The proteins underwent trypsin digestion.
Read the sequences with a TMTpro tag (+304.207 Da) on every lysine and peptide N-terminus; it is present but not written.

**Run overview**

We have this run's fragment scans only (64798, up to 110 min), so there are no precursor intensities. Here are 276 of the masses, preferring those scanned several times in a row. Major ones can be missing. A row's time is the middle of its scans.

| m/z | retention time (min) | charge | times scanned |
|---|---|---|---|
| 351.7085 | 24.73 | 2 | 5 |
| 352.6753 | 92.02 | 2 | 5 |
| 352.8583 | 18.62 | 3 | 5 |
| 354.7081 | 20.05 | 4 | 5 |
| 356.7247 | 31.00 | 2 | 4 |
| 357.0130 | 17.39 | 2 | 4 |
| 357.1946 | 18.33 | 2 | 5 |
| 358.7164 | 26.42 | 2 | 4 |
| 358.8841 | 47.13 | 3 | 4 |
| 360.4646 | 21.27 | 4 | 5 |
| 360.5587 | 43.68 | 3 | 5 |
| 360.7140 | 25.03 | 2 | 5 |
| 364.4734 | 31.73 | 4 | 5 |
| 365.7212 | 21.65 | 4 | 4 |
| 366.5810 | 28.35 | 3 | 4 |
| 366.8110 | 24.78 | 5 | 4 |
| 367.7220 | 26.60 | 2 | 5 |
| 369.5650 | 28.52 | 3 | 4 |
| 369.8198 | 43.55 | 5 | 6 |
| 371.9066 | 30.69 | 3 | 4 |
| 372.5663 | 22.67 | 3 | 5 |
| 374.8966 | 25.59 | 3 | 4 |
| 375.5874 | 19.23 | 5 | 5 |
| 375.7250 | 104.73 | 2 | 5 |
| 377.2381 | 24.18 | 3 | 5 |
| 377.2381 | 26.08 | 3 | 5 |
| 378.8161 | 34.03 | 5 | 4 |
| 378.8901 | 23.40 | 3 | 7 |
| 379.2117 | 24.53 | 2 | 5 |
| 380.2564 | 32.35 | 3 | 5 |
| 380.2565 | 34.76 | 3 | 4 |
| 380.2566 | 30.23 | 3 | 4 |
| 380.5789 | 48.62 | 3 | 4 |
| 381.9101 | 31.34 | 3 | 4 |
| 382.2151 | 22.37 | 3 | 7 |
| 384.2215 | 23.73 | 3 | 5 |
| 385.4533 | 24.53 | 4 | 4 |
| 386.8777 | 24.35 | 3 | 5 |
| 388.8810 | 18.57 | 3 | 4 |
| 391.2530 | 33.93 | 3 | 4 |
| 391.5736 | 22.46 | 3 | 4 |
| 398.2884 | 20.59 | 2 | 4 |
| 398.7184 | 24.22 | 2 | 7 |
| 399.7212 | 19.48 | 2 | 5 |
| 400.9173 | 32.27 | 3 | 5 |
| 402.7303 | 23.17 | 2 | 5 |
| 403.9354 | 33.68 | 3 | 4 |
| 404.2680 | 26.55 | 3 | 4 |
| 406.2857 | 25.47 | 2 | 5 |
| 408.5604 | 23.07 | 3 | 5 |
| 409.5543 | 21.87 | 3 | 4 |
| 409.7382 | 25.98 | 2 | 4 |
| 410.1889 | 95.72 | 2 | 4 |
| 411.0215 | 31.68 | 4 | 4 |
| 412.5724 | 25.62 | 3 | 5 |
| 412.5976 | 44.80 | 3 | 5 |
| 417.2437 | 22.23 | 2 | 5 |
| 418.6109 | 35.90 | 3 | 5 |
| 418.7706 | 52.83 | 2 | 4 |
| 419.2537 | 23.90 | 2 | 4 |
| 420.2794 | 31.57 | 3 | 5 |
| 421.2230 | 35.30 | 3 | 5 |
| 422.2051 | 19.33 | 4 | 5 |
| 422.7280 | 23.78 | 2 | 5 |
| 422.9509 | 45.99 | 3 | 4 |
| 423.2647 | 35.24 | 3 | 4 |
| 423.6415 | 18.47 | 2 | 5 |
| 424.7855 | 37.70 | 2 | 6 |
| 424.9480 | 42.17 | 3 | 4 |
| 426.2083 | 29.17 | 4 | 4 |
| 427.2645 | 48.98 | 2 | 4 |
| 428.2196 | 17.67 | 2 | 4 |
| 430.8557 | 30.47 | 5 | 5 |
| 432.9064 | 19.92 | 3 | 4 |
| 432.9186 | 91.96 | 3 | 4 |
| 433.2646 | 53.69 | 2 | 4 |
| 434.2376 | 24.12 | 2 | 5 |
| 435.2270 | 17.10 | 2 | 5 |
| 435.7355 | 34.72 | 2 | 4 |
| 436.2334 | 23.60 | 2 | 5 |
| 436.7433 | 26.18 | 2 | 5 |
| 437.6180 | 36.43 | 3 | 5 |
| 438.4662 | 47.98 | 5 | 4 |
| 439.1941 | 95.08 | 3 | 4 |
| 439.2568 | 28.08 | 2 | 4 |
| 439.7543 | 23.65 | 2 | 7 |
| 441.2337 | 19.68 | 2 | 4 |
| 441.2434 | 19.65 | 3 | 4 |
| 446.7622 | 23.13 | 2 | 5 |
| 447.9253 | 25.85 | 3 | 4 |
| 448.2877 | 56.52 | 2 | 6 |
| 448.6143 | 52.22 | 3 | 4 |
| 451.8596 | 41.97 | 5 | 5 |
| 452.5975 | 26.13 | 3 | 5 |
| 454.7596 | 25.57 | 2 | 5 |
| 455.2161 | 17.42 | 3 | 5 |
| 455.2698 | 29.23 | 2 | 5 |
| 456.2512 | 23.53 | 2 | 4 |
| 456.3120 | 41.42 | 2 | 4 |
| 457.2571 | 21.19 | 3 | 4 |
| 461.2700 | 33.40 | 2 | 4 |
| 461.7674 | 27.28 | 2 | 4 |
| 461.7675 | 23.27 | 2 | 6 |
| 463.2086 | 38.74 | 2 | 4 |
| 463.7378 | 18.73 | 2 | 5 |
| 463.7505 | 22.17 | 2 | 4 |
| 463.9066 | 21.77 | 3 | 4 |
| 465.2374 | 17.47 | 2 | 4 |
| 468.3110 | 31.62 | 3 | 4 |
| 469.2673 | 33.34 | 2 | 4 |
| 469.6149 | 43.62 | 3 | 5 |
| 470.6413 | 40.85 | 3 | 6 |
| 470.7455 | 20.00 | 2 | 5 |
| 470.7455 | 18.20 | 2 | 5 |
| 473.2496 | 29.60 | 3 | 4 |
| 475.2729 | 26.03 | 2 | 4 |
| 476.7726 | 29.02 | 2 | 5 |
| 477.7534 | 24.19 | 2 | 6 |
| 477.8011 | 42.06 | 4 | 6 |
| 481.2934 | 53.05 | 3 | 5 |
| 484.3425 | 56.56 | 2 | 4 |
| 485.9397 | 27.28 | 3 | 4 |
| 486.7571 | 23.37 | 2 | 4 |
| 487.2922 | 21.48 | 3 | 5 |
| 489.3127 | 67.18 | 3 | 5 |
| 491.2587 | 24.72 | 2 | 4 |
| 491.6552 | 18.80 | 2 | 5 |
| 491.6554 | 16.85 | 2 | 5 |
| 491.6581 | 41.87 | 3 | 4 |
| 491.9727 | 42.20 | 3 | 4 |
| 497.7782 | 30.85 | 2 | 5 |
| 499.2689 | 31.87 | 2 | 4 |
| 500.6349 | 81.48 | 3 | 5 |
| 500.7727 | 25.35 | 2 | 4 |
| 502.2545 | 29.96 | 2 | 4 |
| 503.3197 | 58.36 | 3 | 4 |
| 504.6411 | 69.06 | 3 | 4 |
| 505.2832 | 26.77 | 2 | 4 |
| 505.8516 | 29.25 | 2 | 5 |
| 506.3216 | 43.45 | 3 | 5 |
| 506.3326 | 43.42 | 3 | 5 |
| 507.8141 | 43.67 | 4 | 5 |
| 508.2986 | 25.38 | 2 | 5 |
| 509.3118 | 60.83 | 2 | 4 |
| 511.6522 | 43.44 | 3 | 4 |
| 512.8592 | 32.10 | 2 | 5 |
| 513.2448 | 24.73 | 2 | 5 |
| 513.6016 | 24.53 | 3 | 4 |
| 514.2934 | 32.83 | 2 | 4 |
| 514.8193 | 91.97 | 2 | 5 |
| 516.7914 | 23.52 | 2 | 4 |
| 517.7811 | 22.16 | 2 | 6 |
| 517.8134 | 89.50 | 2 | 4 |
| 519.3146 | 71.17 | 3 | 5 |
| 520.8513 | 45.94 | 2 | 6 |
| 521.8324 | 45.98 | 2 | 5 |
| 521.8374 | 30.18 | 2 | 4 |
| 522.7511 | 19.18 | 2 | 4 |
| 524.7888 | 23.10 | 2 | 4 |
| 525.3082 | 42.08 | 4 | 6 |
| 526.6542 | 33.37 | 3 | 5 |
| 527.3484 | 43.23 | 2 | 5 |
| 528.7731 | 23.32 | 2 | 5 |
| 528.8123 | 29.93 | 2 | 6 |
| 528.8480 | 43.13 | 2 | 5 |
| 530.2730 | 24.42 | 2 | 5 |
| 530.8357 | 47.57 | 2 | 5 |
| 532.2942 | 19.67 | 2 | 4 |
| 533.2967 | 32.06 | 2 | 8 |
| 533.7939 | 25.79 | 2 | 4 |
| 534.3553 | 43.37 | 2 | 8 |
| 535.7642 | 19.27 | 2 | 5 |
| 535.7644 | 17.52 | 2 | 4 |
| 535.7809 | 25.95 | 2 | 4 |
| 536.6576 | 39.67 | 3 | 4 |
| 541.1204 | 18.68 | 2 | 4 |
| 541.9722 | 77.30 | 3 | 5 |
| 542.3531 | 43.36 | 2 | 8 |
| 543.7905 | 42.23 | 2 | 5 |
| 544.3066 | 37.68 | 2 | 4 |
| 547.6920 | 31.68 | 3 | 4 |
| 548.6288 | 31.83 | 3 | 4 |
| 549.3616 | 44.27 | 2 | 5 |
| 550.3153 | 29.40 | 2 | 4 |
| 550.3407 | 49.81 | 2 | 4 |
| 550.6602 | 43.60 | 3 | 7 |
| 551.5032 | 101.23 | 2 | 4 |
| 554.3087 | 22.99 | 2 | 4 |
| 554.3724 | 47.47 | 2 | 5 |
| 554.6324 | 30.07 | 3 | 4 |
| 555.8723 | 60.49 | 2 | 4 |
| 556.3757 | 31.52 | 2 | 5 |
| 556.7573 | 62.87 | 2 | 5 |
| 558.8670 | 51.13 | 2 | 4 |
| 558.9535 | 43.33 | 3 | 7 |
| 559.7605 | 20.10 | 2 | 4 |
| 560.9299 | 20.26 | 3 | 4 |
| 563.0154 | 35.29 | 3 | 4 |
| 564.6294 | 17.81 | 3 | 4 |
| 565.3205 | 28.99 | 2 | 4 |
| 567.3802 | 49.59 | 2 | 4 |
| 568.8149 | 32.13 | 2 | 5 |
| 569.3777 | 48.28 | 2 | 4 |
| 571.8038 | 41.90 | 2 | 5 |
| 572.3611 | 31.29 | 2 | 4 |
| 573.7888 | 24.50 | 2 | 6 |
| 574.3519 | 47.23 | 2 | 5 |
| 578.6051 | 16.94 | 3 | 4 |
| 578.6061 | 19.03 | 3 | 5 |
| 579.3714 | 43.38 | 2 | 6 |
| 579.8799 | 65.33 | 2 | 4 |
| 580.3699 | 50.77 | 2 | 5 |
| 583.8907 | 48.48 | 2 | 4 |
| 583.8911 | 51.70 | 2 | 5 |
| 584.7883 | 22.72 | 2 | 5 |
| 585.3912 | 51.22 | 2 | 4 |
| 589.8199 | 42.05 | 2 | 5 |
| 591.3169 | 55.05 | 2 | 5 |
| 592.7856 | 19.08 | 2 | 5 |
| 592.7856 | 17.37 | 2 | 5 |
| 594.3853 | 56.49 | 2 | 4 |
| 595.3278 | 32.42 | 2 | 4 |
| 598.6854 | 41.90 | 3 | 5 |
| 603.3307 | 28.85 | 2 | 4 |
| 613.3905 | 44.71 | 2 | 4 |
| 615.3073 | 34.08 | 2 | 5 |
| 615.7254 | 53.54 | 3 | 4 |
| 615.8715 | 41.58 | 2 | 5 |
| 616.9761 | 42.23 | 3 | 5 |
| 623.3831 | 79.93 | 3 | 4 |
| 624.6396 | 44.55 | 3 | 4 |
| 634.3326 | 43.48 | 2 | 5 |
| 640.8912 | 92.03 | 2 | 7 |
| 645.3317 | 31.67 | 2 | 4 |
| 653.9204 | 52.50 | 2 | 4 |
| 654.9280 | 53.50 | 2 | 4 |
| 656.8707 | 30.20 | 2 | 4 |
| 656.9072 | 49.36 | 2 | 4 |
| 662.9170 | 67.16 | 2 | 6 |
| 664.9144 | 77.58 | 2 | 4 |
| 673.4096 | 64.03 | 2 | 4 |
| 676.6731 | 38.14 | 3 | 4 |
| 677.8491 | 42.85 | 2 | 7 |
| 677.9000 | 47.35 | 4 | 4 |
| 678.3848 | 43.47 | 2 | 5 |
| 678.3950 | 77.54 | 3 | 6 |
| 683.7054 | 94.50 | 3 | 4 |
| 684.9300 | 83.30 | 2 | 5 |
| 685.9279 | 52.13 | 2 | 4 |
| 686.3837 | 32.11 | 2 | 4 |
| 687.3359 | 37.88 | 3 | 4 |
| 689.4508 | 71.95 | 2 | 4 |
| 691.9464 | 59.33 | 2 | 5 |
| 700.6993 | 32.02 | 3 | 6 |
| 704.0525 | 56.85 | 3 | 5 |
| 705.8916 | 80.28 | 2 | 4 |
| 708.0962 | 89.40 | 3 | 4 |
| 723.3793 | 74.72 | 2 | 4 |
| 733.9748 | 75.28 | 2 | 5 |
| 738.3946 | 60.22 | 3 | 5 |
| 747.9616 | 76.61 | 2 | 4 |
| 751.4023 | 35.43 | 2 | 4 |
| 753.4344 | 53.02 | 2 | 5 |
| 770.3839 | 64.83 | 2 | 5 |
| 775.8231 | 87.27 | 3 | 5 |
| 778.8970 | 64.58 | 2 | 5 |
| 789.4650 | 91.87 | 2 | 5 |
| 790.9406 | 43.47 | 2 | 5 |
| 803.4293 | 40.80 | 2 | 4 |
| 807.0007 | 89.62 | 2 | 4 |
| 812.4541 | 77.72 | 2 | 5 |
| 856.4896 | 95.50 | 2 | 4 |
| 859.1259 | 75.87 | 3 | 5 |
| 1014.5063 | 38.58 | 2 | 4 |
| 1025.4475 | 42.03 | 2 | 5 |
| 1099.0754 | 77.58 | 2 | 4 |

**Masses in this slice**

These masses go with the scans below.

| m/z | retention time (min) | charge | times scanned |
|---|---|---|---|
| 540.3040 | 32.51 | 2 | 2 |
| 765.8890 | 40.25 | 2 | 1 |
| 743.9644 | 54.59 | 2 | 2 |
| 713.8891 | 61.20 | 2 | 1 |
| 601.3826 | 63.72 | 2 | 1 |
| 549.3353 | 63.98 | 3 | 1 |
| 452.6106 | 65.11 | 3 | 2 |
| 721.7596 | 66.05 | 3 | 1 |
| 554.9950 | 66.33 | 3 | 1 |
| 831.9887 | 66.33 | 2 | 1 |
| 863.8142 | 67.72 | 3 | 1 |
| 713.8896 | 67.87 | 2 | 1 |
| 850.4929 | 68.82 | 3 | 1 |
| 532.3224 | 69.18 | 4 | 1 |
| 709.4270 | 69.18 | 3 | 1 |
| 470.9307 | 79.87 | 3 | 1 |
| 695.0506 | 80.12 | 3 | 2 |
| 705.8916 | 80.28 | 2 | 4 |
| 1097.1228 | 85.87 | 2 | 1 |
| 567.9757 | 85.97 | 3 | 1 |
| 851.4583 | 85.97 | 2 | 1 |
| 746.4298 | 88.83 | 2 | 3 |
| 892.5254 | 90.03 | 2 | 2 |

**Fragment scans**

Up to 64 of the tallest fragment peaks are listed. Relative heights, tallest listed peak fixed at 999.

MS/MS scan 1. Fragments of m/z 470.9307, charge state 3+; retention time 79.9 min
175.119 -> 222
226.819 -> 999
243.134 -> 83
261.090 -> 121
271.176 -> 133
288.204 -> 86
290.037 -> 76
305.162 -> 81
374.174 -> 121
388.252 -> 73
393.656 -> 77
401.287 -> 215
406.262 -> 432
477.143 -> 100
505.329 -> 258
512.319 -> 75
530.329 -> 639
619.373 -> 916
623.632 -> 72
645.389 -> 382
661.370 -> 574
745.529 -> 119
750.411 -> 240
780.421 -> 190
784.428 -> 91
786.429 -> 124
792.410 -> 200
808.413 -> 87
Call: TVNMMELIR 99%
Peaks accounted for: 175.119 -> y1 | 243.134 -> int(EL) | 261.090 -> int(ME) | 271.176 -> y2-NH3 | 288.204 -> y2 | 374.174 -> int(MEL) | 401.287 -> y3 | 406.262 -> b1 | 505.329 -> b2 | 512.319 -> y4-H2O | 530.329 -> y4 | 619.373 -> b3 | 661.370 -> y5 | 750.411 -> b4 | 792.410 -> y6

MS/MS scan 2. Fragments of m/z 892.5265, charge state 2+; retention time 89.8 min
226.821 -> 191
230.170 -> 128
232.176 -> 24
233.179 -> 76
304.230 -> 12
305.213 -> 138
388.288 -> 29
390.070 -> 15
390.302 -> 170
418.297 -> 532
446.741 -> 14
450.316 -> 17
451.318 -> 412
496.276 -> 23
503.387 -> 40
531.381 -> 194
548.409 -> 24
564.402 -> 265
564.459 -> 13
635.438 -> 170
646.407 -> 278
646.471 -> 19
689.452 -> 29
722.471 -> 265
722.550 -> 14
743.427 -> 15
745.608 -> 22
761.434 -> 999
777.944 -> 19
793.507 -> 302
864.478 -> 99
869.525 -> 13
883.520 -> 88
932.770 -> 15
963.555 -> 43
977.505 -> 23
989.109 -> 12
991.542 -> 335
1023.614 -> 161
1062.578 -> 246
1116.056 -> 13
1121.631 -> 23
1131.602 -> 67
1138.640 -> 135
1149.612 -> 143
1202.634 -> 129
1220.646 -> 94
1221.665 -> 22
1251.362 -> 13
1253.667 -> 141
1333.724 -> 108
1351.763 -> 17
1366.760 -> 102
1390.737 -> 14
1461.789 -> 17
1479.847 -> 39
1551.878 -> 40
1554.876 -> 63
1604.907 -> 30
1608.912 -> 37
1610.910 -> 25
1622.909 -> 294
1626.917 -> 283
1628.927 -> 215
Call: LIDDMVASALK 99%
Peaks accounted for: 305.213 -> whole tag | 390.302 -> a1 | 418.297 -> b1 | 451.318 -> y1 | 503.387 -> a2 | 531.381 -> b2 | 564.402 -> y2 | 635.438 -> y3 | 646.407 -> b3 | 722.471 -> y4 | 743.427 -> b4-H2O | 761.434 -> b4 | 793.507 -> y5 | 883.520 -> precursor-H2O 2+ | 991.542 -> b6 | 1023.614 -> y7 | 1062.578 -> b7 | 1131.602 -> b8-H2O | 1138.640 -> y8 | 1149.612 -> b8 | 1202.634 -> b9-H2O | 1220.646 -> b9 | 1253.667 -> y9 | 1333.724 -> b10 | 1366.760 -> y10

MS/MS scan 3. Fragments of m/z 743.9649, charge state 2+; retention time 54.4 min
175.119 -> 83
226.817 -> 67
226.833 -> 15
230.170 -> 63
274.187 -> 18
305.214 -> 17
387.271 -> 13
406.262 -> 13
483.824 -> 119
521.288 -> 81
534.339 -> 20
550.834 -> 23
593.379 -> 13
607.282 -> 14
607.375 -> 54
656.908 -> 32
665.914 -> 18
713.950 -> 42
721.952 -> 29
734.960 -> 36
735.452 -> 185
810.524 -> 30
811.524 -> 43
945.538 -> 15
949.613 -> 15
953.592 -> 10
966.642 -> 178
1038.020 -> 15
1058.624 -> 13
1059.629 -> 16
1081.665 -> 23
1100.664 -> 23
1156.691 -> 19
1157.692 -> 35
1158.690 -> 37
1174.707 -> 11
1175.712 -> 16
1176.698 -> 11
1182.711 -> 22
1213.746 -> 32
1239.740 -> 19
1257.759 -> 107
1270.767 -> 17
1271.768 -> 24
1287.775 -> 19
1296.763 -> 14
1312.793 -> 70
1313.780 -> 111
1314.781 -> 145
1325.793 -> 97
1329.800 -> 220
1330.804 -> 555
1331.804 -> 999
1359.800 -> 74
Call: TDKFIVR 99%
Peaks accounted for: 175.119 -> y1 | 274.187 -> y2 | 305.214 -> whole tag | 387.271 -> y3 | 406.262 -> b1 | 483.824 -> y5 2+ | 521.288 -> b2 | 534.339 -> y4 | 550.834 -> b4 2+ | 607.375 -> b5 2+ | 656.908 -> b6 2+ | 734.960 -> precursor-H2O 2+ | 735.452 -> precursor-NH3 2+ | 949.613 -> y5-NH3 | 953.592 -> b3 | 966.642 -> y5 | 1081.665 -> y6 | 1100.664 -> b4 | 1213.746 -> b5

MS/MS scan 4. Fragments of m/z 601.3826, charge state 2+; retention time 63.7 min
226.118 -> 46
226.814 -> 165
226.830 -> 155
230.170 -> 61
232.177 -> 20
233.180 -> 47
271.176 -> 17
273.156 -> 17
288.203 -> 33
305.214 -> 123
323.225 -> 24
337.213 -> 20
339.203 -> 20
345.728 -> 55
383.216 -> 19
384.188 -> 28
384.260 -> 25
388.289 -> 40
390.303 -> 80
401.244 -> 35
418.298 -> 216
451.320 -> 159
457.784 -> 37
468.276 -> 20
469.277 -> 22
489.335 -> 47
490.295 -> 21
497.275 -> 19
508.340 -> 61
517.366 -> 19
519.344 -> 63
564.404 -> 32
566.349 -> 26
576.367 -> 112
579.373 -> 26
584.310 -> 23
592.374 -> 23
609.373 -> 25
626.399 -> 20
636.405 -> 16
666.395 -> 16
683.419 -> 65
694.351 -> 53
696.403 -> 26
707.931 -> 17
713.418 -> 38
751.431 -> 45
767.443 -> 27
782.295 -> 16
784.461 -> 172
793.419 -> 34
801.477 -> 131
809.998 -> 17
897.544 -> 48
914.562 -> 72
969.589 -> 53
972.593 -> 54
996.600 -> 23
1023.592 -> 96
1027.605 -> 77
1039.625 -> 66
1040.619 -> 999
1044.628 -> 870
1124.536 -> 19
Call: ITGPQLLR 99%
Peaks accounted for: 271.176 -> y2-NH3 | 288.203 -> y2 | 305.214 -> whole tag | 339.203 -> int(PQL) | 384.188 -> int(TGPQ) | 384.260 -> y3-NH3 | 390.303 -> a1 | 418.298 -> b1 | 519.344 -> b2 | 576.367 -> b3 | 592.374 -> precursor-H2O 2+ | 609.373 -> y5-NH3 | 626.399 -> y5 | 666.395 -> y6-NH3 | 683.419 -> y6 | 767.443 -> y7-NH3 | 784.461 -> y7 | 801.477 -> b5 | 914.562 -> b6

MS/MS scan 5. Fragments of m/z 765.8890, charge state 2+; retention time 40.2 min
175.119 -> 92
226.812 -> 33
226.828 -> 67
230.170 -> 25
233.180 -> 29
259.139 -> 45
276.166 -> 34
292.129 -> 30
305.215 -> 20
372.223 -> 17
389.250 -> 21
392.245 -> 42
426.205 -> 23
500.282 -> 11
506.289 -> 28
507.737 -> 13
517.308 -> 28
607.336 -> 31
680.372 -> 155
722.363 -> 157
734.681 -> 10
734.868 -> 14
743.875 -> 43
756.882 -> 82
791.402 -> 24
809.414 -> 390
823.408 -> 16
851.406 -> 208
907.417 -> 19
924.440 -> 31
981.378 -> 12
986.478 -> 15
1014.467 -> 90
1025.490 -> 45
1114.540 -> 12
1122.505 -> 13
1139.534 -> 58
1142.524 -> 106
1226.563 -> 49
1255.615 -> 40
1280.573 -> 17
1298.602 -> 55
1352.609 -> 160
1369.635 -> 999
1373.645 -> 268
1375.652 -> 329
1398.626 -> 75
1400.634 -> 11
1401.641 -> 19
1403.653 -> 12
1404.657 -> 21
Call: SNTDEYQITR 99%
Peaks accounted for: 175.119 -> y1 | 259.139 -> y2-NH3 | 276.166 -> y2 | 292.129 -> int(YQ) | 305.215 -> whole tag | 372.223 -> y3-NH3 | 389.250 -> y3 | 392.245 -> b1 | 500.282 -> y4-NH3 | 506.289 -> b2 | 517.308 -> y4 | 607.336 -> b3 | 680.372 -> y5 | 722.363 -> b4 | 756.882 -> precursor-H2O 2+ | 791.402 -> y6-H2O | 809.414 -> y6 | 823.408 -> a5 | 851.406 -> b5 | 907.417 -> y7-NH3 | 924.440 -> y7 | 986.478 -> a6 | 1014.467 -> b6 | 1025.490 -> y8 | 1122.505 -> y9-NH3 | 1139.534 -> y9 | 1142.524 -> b7 | 1255.615 -> b8

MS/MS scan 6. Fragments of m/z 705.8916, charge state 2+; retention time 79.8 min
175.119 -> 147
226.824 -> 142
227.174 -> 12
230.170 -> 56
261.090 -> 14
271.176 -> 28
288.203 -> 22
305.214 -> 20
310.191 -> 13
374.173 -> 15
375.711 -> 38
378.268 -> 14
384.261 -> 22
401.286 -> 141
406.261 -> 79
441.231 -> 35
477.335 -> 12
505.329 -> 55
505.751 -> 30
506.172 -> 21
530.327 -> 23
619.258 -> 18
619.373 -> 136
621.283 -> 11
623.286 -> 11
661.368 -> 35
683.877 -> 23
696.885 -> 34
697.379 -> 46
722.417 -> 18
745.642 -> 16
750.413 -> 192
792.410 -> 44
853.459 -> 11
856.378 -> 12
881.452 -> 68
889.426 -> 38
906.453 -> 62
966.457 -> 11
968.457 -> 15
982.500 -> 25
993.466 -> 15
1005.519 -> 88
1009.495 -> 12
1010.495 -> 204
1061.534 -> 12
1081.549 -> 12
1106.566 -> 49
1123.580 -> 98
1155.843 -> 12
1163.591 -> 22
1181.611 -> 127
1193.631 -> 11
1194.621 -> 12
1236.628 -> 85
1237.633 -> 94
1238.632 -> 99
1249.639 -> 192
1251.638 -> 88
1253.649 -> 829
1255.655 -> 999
Same neutral mass as scan 1, in a different charge state and at about the same time. The peaks in common include that scan's b3, b4, y1, y2, y3, y4, y5 and y6.
Call: TVNMMELIR 99%
Peaks accounted for: 175.119 -> y1 | 271.176 -> y2-NH3 | 288.203 -> y2 | 305.214 -> whole tag | 374.173 -> int(MEL) | 378.268 -> a1 | 384.261 -> y3-NH3 | 401.286 -> y3 | 406.261 -> b1 | 477.335 -> a2 | 505.329 -> b2 | 506.172 -> int(NMME) | 530.327 -> y4 | 619.373 -> b3 | 661.368 -> y5 | 696.885 -> precursor-H2O 2+ | 697.379 -> precursor-NH3 2+ | 722.417 -> a4 | 750.413 -> b4 | 792.410 -> y6 | 853.459 -> a5 | 881.452 -> b5 | 889.426 -> y7-NH3 | 906.453 -> y7 | 982.500 -> a6 | 993.466 -> b6-NH3 | 1005.519 -> y8 | 1010.495 -> b6 | 1123.580 -> b7

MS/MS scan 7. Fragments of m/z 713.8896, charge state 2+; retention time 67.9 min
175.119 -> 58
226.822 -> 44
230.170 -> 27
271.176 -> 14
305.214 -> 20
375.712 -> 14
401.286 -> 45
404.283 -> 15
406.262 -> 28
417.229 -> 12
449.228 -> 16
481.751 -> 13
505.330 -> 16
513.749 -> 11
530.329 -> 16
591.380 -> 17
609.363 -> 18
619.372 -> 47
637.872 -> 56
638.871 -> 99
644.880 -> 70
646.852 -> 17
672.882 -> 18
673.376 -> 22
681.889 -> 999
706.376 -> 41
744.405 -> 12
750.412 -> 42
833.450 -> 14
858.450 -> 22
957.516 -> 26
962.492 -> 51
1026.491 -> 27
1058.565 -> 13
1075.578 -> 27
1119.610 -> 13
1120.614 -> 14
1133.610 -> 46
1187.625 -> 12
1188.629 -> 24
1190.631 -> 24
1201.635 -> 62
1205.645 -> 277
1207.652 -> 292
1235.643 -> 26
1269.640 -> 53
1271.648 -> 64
Relative to scan 1, this peptide measures about 15.99 Da heavier. The peaks in common include that scan's b1, b2, b3, b4, y1, y3 and y4.
Call: TVNMM[+15.9949]ELIR 90%
Peaks accounted for: 175.119 -> y1 | 271.176 -> y2-NH3 | 305.214 -> whole tag | 401.286 -> y3 | 406.262 -> b1 | 505.330 -> b2 | 530.329 -> y4 | 591.380 -> a3 | 619.372 -> b3 | 681.889 -> precursor-CH4SO 2+ | 744.405 -> y6-CH4SO | 750.412 -> b4 | 833.450 -> b5-CH4SO | 858.450 -> y7-CH4SO | 957.516 -> y8-CH4SO | 962.492 -> b6-CH4SO | 1026.491 -> b6 | 1075.578 -> b7-CH4SO | 1235.643 -> b8-NH3

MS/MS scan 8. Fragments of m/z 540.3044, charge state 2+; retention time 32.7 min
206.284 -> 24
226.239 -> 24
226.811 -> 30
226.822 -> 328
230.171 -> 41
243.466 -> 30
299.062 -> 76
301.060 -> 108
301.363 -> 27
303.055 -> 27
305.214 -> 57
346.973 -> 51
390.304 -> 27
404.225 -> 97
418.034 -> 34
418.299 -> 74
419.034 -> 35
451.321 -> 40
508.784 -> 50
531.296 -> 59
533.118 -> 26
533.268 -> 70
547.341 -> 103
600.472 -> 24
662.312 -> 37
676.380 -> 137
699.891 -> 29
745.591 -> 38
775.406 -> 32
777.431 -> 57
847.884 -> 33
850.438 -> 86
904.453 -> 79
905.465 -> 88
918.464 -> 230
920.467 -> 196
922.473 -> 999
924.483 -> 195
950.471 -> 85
Call: IEQ[+0.9840]ASAR 95%
Peaks accounted for: 305.214 -> whole tag | 390.304 -> a1 | 404.225 -> y4 | 418.299 -> b1 | 531.296 -> precursor-H2O 2+ | 533.268 -> y5 | 547.341 -> b2 | 662.312 -> y6 | 676.380 -> b3

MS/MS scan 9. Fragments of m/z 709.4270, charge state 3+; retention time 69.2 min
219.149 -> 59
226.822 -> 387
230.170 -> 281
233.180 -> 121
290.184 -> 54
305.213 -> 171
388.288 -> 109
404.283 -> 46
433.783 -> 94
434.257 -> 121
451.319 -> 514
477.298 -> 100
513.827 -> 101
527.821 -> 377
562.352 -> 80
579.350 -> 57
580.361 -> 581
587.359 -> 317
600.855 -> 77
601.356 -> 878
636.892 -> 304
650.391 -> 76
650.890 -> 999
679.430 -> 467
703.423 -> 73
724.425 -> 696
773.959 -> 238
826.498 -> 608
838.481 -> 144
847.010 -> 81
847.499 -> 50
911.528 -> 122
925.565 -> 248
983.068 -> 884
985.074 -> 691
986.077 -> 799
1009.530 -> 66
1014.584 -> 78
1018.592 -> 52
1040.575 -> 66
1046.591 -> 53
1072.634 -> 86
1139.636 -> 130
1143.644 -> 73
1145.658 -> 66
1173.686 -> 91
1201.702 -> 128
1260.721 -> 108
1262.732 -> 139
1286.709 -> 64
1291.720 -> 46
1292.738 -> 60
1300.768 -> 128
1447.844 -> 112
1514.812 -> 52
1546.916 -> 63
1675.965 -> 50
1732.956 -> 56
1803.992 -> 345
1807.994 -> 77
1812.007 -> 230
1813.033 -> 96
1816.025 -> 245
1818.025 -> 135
Call: EKSTFVFVEK 99%
Peaks accounted for: 305.213 -> whole tag | 433.783 -> b2 2+ | 434.257 -> b1 | 451.319 -> y1 | 477.298 -> b3 2+ | 527.821 -> b4 2+ | 562.352 -> y2-H2O | 580.361 -> y2 | 601.356 -> b5 2+ | 650.890 -> b6 2+ | 679.430 -> y3 | 703.423 -> precursor-H2O 3+ | 724.425 -> b7 2+ | 773.959 -> b8 2+ | 826.498 -> y4 | 838.481 -> b9 2+ | 847.010 -> y9 2+ | 925.565 -> y5 | 1072.634 -> y6 | 1173.686 -> y7 | 1201.702 -> b5 | 1260.721 -> y8 | 1300.768 -> b6 | 1447.844 -> b7 | 1546.916 -> b8 | 1675.965 -> b9

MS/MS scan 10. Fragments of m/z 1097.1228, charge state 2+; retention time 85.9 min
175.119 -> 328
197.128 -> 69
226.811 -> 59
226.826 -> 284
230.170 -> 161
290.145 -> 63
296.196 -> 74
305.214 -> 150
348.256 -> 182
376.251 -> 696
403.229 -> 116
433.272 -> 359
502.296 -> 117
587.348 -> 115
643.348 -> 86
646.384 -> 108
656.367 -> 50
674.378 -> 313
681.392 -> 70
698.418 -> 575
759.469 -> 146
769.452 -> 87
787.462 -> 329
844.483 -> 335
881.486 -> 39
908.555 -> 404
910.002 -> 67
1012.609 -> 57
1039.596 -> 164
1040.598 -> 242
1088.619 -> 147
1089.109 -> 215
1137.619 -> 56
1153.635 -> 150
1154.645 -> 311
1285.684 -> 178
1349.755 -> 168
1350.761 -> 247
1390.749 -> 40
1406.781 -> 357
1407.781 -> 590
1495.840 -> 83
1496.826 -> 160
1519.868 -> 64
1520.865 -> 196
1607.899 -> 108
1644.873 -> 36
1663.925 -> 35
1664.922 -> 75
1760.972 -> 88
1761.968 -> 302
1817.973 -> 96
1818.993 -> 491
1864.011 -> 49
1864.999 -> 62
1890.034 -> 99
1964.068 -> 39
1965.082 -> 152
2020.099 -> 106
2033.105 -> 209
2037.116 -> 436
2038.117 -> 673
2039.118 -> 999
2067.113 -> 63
Call: AGPGSLGPVNMPIPVVIDR 99%
Peaks accounted for: 175.119 -> y1 | 197.128 -> int(PV) | 290.145 -> y2 | 296.196 -> int(PVV) | 305.214 -> whole tag | 348.256 -> a1 | 376.251 -> b1 | 403.229 -> y3 | 433.272 -> b2 | 502.296 -> y4 | 587.348 -> b4 | 646.384 -> a5 | 656.367 -> b5-H2O | 674.378 -> b5 | 681.392 -> y6-NH3 | 698.418 -> y6 | 759.469 -> a6 | 769.452 -> b6-H2O | 787.462 -> b6 | 844.483 -> b7 | 908.555 -> y8 | 1012.609 -> a9 | 1039.596 -> y9 | 1040.598 -> b9 | 1137.619 -> b10-NH3 | 1153.635 -> y10 | 1154.645 -> b10 | 1285.684 -> b11 | 1349.755 -> y12 | 1350.761 -> y12 M+1 | 1406.781 -> y13 | 1407.781 -> y13 M+1 | 1519.868 -> y14 | 1663.925 -> y16 | 1760.972 -> y17

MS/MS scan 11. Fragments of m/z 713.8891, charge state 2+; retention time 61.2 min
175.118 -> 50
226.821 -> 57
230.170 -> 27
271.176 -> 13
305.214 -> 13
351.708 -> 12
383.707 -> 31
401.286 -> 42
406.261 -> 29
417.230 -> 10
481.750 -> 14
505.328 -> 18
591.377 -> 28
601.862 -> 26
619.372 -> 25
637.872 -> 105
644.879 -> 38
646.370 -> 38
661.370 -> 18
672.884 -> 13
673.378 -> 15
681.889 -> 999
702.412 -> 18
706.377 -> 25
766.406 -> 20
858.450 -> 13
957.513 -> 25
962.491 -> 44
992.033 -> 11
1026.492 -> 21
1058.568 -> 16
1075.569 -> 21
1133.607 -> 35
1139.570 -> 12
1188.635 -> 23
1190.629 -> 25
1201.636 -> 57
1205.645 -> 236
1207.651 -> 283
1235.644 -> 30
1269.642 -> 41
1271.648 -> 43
Same precursor as scan 7, but 7 min earlier. A modification may sit on another residue here, which would move the fragments between the two sites. Shared peaks include scan 7's b1, b2, b3, b6, y1 and y3.
Call: TVNM[+15.9949]MELIR 90%
Peaks accounted for: 175.118 -> y1 | 271.176 -> y2-NH3 | 305.214 -> whole tag | 401.286 -> y3 | 406.261 -> b1 | 505.328 -> b2 | 591.377 -> a3 | 619.372 -> b3 | 661.370 -> y5 | 681.889 -> precursor-CH4SO 2+ | 702.412 -> b4-CH4SO | 766.406 -> b4 | 858.450 -> y7-CH4SO | 957.513 -> y8-CH4SO | 962.491 -> b6-CH4SO | 1026.492 -> b6 | 1075.569 -> b7-CH4SO | 1139.570 -> b7

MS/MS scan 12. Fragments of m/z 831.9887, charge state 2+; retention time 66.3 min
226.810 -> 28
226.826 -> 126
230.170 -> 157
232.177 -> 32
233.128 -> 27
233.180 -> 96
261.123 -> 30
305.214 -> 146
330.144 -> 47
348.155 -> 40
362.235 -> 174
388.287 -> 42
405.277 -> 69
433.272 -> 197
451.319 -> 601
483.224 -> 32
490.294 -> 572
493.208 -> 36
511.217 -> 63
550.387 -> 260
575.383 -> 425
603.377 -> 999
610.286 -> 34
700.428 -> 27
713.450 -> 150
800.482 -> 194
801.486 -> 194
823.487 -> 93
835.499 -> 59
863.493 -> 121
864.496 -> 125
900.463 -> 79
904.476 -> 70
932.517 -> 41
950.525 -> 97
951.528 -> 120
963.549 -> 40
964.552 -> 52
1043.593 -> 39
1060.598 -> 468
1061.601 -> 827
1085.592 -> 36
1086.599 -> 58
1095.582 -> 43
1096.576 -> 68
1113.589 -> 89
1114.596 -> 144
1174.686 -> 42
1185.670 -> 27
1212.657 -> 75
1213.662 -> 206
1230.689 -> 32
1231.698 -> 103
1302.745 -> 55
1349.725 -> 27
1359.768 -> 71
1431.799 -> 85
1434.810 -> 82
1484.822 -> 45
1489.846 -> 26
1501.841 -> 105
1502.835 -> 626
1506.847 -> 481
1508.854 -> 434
Call: GAGLPYSYVK 99%
Peaks accounted for: 233.128 -> int(PY-CO) | 261.123 -> int(PY) | 305.214 -> whole tag | 330.144 -> int(PYS-H2O) | 348.155 -> int(PYS) | 362.235 -> b1 | 405.277 -> a2 | 433.272 -> b2 | 451.319 -> y1 | 490.294 -> b3 | 511.217 -> int(PYSY) | 550.387 -> y2 | 575.383 -> a4 | 603.377 -> b4 | 610.286 -> int(PYSYV) | 700.428 -> b5 | 713.450 -> y3 | 800.482 -> y4 | 801.486 -> y4 M+1 | 835.499 -> a6 | 863.493 -> b6 | 864.496 -> b6 M+1 | 932.517 -> b7-H2O | 950.525 -> b7 | 963.549 -> y5 | 1060.598 -> y6 | 1085.592 -> a8 | 1095.582 -> b8-H2O | 1113.589 -> b8 | 1212.657 -> b9

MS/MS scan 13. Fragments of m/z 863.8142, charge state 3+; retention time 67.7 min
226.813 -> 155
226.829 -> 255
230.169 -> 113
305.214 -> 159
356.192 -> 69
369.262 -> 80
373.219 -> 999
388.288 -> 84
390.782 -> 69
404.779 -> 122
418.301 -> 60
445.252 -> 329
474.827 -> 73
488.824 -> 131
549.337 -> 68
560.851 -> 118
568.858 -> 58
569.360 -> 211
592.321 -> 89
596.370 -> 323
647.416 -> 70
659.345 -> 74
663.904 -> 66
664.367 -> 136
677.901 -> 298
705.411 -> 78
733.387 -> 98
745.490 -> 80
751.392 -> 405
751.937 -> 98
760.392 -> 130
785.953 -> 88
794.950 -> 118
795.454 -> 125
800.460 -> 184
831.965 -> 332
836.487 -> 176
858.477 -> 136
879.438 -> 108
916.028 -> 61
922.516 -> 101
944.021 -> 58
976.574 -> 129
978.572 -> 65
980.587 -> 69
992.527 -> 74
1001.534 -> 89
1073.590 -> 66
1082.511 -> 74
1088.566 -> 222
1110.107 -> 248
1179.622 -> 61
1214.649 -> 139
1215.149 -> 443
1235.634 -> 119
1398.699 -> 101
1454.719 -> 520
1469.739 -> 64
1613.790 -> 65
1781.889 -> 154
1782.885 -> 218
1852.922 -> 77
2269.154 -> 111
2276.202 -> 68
Call: KAPAGSAYFSLQTVDQAAR 99%
Peaks accounted for: 305.214 -> whole tag | 369.262 -> b1 2+ | 404.779 -> b2 2+ | 445.252 -> y4 | 488.824 -> b4 2+ | 560.851 -> b6 2+ | 596.370 -> b7 2+ | 659.345 -> y6 | 677.901 -> b8 2+ | 760.392 -> y7 | 785.953 -> b10-H2O 2+ | 794.950 -> b10 2+ | 795.454 -> b10 2+ M+1 | 1001.534 -> y9 | 1088.566 -> y10 | 1235.634 -> y11 | 1398.699 -> y12 | 1469.739 -> y13 | 1613.790 -> y15 | 1781.889 -> y17 | 1782.885 -> y17 M+1 | 1852.922 -> y18

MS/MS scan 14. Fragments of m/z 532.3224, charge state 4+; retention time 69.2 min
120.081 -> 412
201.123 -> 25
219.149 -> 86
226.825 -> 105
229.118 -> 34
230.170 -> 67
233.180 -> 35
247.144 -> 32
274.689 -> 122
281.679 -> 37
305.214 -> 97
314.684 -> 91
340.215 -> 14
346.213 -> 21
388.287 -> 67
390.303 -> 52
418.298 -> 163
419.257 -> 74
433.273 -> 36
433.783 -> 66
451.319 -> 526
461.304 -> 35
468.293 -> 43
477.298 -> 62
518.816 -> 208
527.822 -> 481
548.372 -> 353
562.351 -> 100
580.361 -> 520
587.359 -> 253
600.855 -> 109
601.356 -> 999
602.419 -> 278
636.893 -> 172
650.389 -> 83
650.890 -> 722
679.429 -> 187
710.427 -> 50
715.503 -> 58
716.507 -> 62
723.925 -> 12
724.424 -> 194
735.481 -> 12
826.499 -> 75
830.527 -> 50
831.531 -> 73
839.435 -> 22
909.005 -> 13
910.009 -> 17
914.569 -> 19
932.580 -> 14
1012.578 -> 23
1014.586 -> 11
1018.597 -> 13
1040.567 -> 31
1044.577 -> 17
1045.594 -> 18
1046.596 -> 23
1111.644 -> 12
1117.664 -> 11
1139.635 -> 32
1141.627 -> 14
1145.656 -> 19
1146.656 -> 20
Same neutral mass as scan 9, at another charge and at about the same time. Shared peaks include scan 9's b4 2+, b5 2+, b6 2+, b7 2+, y1, y2, y3 and y4.
Call: EKSTFVFVEK 99%
Peaks accounted for: 120.081 -> imm(F) | 201.123 -> int(VE-CO) | 219.149 -> int(FV-CO) | 229.118 -> int(VE) | 247.144 -> int(FV) | 281.679 -> y2-H2O 2+ | 305.214 -> whole tag | 340.215 -> y3 2+ | 346.213 -> int(VFV) | 433.783 -> b2 2+ | 451.319 -> y1 | 468.293 -> b3-H2O 2+ | 477.298 -> b3 2+ | 518.816 -> b4-H2O 2+ | 527.822 -> b4 2+ | 562.351 -> y2-H2O | 580.361 -> y2 | 601.356 -> b5 2+ | 650.890 -> b6 2+ | 679.429 -> y3 | 724.424 -> b7 2+ | 826.499 -> y4

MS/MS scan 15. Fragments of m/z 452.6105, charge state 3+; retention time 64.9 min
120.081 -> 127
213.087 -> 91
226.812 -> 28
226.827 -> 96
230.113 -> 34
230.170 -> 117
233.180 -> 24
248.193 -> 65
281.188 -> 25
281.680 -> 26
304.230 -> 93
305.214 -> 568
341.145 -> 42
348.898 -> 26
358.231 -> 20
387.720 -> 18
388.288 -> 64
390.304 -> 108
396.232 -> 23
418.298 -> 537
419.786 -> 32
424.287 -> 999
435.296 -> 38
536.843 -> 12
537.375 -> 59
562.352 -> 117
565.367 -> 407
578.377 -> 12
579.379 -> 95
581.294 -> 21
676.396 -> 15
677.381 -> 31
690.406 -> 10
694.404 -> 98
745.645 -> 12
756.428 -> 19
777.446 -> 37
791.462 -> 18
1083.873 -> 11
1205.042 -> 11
Call: LEFPGGK 65%
Peaks accounted for: 120.081 -> imm(F) | 305.214 -> whole tag | 390.304 -> a1 | 418.298 -> b1 | 565.367 -> y3 | 676.396 -> b3-H2O | 694.404 -> b3 | 791.462 -> b4

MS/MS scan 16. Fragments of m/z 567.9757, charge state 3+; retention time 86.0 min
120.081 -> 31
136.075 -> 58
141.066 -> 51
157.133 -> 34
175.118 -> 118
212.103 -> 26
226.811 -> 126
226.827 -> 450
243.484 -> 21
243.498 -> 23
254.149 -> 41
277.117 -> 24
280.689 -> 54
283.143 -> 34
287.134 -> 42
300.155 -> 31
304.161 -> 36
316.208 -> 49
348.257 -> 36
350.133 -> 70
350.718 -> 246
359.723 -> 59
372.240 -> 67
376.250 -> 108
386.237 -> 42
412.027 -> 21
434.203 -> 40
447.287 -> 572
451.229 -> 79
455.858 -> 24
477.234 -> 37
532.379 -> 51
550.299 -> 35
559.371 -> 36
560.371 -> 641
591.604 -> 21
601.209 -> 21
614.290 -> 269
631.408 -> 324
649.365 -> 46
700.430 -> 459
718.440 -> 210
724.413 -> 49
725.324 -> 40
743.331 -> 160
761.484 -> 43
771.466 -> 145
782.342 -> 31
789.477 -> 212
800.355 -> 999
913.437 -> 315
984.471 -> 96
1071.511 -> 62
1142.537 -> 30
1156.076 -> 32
Call: AALASALGEYFER 99%
Peaks accounted for: 120.081 -> imm(F) | 136.075 -> imm(Y) | 175.118 -> y1 | 277.117 -> int(FE) | 287.134 -> y2-NH3 | 300.155 -> int(LGE) | 304.161 -> y2 | 348.257 -> a1 | 350.133 -> int(GEY) | 376.250 -> b1 | 434.203 -> y3-NH3 | 447.287 -> b2 | 451.229 -> y3 | 532.379 -> a3 | 560.371 -> b3 | 614.290 -> y4 | 631.408 -> b4 | 700.430 -> b5-H2O | 718.440 -> b5 | 725.324 -> y5-H2O | 743.331 -> y5 | 761.484 -> a6 | 771.466 -> b6-H2O | 782.342 -> y6-H2O | 789.477 -> b6 | 800.355 -> y6 | 913.437 -> y7 | 984.471 -> y8 | 1071.511 -> y9 | 1142.537 -> y10

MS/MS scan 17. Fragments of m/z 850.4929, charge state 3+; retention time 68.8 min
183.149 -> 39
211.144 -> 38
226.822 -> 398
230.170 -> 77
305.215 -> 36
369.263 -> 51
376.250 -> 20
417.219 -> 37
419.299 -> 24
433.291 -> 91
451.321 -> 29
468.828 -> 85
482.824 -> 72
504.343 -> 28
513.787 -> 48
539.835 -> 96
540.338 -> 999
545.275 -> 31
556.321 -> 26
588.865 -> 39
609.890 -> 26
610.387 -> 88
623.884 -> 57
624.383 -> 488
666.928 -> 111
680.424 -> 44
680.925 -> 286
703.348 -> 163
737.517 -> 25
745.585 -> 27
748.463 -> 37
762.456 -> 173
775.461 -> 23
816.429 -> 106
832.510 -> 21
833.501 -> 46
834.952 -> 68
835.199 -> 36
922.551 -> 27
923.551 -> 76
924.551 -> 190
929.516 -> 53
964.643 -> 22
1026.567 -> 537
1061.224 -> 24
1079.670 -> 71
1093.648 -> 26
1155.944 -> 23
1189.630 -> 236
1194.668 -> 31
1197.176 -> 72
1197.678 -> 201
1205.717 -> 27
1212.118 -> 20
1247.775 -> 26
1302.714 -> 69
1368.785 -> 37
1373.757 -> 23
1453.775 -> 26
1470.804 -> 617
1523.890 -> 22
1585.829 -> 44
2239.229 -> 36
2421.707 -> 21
Call: KQVDPAIYPLIGTQGQGR 99%
Peaks accounted for: 183.149 -> int(PL-CO) | 211.144 -> int(PL) | 305.215 -> whole tag | 369.263 -> b1 2+ | 417.219 -> y4 | 433.291 -> b2 2+ | 482.824 -> b3 2+ | 513.787 -> y10 2+ | 540.338 -> b4 2+ | 545.275 -> y5 | 588.865 -> b5 2+ | 624.383 -> b6 2+ | 680.925 -> b7 2+ | 703.348 -> y7 | 737.517 -> b1 | 762.456 -> b8 2+ | 816.429 -> y8 | 929.516 -> y9 | 964.643 -> b3 | 1026.567 -> y10 | 1079.670 -> b4 | 1189.630 -> y11 | 1302.714 -> y12 | 1373.757 -> y13 | 1453.775 -> y14-NH3 | 1470.804 -> y14 | 1585.829 -> y15

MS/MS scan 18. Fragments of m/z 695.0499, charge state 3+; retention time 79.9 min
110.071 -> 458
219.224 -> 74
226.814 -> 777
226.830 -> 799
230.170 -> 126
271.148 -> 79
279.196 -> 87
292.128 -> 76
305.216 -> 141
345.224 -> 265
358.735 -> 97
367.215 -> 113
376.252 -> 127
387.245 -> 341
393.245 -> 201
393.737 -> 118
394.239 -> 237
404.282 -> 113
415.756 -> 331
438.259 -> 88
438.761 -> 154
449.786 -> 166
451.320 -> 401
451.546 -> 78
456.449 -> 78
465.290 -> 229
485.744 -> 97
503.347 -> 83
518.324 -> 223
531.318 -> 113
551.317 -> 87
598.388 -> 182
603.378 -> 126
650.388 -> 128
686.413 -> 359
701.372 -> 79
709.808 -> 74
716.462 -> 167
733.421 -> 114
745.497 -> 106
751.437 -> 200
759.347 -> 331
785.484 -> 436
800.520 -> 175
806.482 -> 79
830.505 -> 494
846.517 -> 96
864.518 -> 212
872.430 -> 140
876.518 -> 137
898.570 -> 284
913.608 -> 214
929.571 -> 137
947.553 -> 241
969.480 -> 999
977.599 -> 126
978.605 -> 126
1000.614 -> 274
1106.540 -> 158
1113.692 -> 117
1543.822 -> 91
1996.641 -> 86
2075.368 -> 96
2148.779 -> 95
Call: M[+15.9949]VVTLIHPIAMD[-18.0106]DGLR 45%; else M[+15.9949]VVTLIHPIAMDD[-18.0106]GLR 45%
Peaks accounted for, assuming the first: 110.071 -> imm(H) | 305.216 -> whole tag | 345.224 -> y3 | 551.317 -> b2 | 650.388 -> b3 | 733.421 -> b4-H2O | 751.437 -> b4 | 759.347 -> y7 | 800.520 -> b5-CH4SO | 846.517 -> b5-H2O | 864.518 -> b5 | 872.430 -> y8 | 913.608 -> b6-CH4SO | 969.480 -> y9 | 977.599 -> b6 | 978.605 -> b6 M+1 | 1106.540 -> y10

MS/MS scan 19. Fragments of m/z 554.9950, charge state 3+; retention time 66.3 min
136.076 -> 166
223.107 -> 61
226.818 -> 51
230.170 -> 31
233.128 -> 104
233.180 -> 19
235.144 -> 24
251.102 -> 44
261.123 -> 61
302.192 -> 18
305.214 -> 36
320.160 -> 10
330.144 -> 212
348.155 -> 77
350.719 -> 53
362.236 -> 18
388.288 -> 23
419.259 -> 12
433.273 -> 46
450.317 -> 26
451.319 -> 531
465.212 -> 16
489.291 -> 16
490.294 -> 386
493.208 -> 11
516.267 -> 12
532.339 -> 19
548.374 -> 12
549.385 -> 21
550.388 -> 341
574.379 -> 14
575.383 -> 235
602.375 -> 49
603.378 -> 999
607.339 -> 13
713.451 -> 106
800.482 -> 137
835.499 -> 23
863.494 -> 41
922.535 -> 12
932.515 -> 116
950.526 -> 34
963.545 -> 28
Same neutral mass as scan 12, in a different charge state and at about the same time. Recurring here: that scan's b4, b6, b7, y1, y2, y3, y4 and y5.
Call: GAGLPYSYVK 99%
Peaks accounted for: 136.076 -> imm(Y) | 223.107 -> int(YS-CO) | 233.128 -> int(PY-CO) | 251.102 -> int(YS) | 261.123 -> int(PY) | 305.214 -> whole tag | 330.144 -> int(PYS-H2O) | 348.155 -> int(PYS) | 362.236 -> b1 | 433.273 -> b2 | 451.319 -> y1 | 490.294 -> b3 | 550.388 -> y2 | 575.383 -> a4 | 603.378 -> b4 | 607.339 -> y8-NH3 2+ | 713.451 -> y3 | 800.482 -> y4 | 835.499 -> a6 | 863.494 -> b6 | 922.535 -> a7 | 932.515 -> b7-H2O | 950.526 -> b7 | 963.545 -> y5

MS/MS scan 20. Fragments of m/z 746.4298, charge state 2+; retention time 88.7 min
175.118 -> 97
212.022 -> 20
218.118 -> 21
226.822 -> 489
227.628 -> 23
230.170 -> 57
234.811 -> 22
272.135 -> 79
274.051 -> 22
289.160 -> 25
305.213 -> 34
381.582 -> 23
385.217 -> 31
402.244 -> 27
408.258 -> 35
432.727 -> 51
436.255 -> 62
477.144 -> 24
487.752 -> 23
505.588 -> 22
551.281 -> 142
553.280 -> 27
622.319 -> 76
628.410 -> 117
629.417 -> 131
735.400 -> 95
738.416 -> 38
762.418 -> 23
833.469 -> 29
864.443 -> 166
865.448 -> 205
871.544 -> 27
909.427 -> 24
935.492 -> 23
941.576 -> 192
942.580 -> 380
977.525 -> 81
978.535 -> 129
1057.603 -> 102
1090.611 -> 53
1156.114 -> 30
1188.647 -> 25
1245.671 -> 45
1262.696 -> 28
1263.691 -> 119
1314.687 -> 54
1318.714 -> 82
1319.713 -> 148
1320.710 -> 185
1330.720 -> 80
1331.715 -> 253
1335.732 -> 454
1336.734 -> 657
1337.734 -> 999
Call: MDALELLINR 99%
Peaks accounted for: 175.118 -> y1 | 272.135 -> y2-NH3 | 289.160 -> y2 | 305.213 -> whole tag | 385.217 -> y3-NH3 | 402.244 -> y3 | 408.258 -> a1 | 436.255 -> b1 | 551.281 -> b2 | 622.319 -> b3 | 628.410 -> y5 | 735.400 -> b4 | 864.443 -> b5 | 941.576 -> y8 | 977.525 -> b6 | 1090.611 -> b7

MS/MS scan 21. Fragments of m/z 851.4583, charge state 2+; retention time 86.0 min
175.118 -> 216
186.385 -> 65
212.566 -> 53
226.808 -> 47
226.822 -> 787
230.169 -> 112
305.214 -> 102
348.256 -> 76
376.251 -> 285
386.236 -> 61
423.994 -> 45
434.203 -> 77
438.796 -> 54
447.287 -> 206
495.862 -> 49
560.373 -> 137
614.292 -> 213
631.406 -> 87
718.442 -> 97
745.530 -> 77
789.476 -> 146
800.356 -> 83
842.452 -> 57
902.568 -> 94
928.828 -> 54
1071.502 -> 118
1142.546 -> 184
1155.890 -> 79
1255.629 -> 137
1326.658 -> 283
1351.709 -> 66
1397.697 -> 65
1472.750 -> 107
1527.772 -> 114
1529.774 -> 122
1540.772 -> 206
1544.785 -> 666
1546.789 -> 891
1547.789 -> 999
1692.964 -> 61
Same neutral mass as scan 16, in a different charge state and at about the same time. Shared peaks include scan 16's b4, b5, b6, y1, y4, y6, y9 and y10.
Call: AALASALGEYFER 99%
Peaks accounted for: 175.118 -> y1 | 305.214 -> whole tag | 348.256 -> a1 | 376.251 -> b1 | 434.203 -> y3-NH3 | 447.287 -> b2 | 560.373 -> b3 | 614.292 -> y4 | 631.406 -> b4 | 718.442 -> b5 | 789.476 -> b6 | 800.356 -> y6 | 842.452 -> precursor-H2O 2+ | 902.568 -> b7 | 1071.502 -> y9 | 1142.546 -> y10 | 1255.629 -> y11 | 1326.658 -> y12

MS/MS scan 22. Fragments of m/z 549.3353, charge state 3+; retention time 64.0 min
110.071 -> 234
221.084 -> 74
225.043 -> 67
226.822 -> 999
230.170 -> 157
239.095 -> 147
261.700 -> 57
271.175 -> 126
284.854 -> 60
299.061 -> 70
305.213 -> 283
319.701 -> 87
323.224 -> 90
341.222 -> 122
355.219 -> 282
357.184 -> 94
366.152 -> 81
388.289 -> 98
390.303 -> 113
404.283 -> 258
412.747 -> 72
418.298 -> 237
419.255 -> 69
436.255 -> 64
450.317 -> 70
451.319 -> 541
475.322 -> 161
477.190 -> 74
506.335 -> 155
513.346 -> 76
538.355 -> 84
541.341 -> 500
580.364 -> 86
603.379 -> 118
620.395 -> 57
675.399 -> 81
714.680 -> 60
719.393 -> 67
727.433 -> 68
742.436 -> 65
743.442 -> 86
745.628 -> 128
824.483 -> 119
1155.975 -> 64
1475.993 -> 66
Call: VHPAIPFEK 99%
Peaks accounted for: 110.071 -> imm(H) | 271.175 -> b2 2+ | 305.213 -> whole tag | 319.701 -> b3 2+ | 355.219 -> b4 2+ | 404.283 -> b1 | 412.747 -> y4 2+ | 451.319 -> y1 | 513.346 -> a2 | 541.341 -> b2 | 580.364 -> y2 | 727.433 -> y3 | 824.483 -> y4

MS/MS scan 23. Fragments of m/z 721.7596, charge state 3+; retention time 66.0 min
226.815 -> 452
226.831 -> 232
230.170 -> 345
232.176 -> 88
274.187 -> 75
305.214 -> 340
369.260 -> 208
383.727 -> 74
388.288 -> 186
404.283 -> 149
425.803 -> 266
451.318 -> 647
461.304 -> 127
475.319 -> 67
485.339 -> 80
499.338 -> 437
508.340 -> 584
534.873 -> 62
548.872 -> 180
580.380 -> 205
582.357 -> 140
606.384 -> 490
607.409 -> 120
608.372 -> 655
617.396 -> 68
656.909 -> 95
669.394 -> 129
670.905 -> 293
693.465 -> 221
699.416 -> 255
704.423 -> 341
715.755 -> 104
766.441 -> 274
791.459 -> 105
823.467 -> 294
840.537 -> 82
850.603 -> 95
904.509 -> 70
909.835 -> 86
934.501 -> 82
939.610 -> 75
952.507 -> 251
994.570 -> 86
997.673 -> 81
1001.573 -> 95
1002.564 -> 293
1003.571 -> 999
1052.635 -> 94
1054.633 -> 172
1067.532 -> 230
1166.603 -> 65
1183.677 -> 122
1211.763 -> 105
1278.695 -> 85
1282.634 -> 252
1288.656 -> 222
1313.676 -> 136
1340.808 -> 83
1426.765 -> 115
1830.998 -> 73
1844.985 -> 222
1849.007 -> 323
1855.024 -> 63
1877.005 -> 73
Call: KIFVDEGPSMK 99%
Peaks accounted for: 305.214 -> whole tag | 369.260 -> b1 2+ | 383.727 -> y4 2+ | 425.803 -> b2 2+ | 451.318 -> y1 | 499.338 -> b3 2+ | 548.872 -> b4 2+ | 582.357 -> y2 | 606.384 -> b5 2+ | 669.394 -> y3 | 670.905 -> b6 2+ | 699.416 -> b7 2+ | 715.755 -> precursor-H2O 3+ | 766.441 -> y4 | 791.459 -> b9 2+ | 823.467 -> y5 | 850.603 -> b2 | 934.501 -> y6-H2O | 952.507 -> y6 | 997.673 -> b3 | 1067.532 -> y7 | 1166.603 -> y8 | 1211.763 -> b5 | 1313.676 -> y9 | 1340.808 -> b6 | 1426.765 -> y10

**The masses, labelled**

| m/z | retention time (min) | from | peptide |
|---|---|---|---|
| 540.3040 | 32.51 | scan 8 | IEQ[+0.9840]ASAR |
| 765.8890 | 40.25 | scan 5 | SNTDEYQITR |
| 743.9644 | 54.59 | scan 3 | TDKFIVR |
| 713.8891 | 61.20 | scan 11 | TVNM[+15.9949]MELIR |
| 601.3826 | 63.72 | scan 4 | ITGPQLLR |
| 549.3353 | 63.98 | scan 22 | VHPAIPFEK |
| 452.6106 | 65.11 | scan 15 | LEFPGGK (uncertain) |
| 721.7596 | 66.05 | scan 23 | KIFVDEGPSMK |
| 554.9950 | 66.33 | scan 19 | GAGLPYSYVK |
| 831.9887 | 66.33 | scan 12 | GAGLPYSYVK |
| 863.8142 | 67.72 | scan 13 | KAPAGSAYFSLQTVDQAAR |
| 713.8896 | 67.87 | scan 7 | TVNMM[+15.9949]ELIR |
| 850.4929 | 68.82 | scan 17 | KQVDPAIYPLIGTQGQGR |
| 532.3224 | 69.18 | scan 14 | EKSTFVFVEK |
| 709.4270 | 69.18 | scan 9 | EKSTFVFVEK |
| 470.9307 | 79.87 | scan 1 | TVNMMELIR |
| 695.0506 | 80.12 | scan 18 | M[+15.9949]VVTLIHPIAMD[-18.0106]DGLR (site uncertain) |
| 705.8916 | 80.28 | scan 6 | TVNMMELIR |
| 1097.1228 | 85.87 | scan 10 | AGPGSLGPVNMPIPVVIDR |
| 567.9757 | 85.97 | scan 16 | AALASALGEYFER |
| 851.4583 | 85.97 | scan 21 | AALASALGEYFER |
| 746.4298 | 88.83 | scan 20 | MDALELLINR |
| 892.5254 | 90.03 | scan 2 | LIDDMVASALK |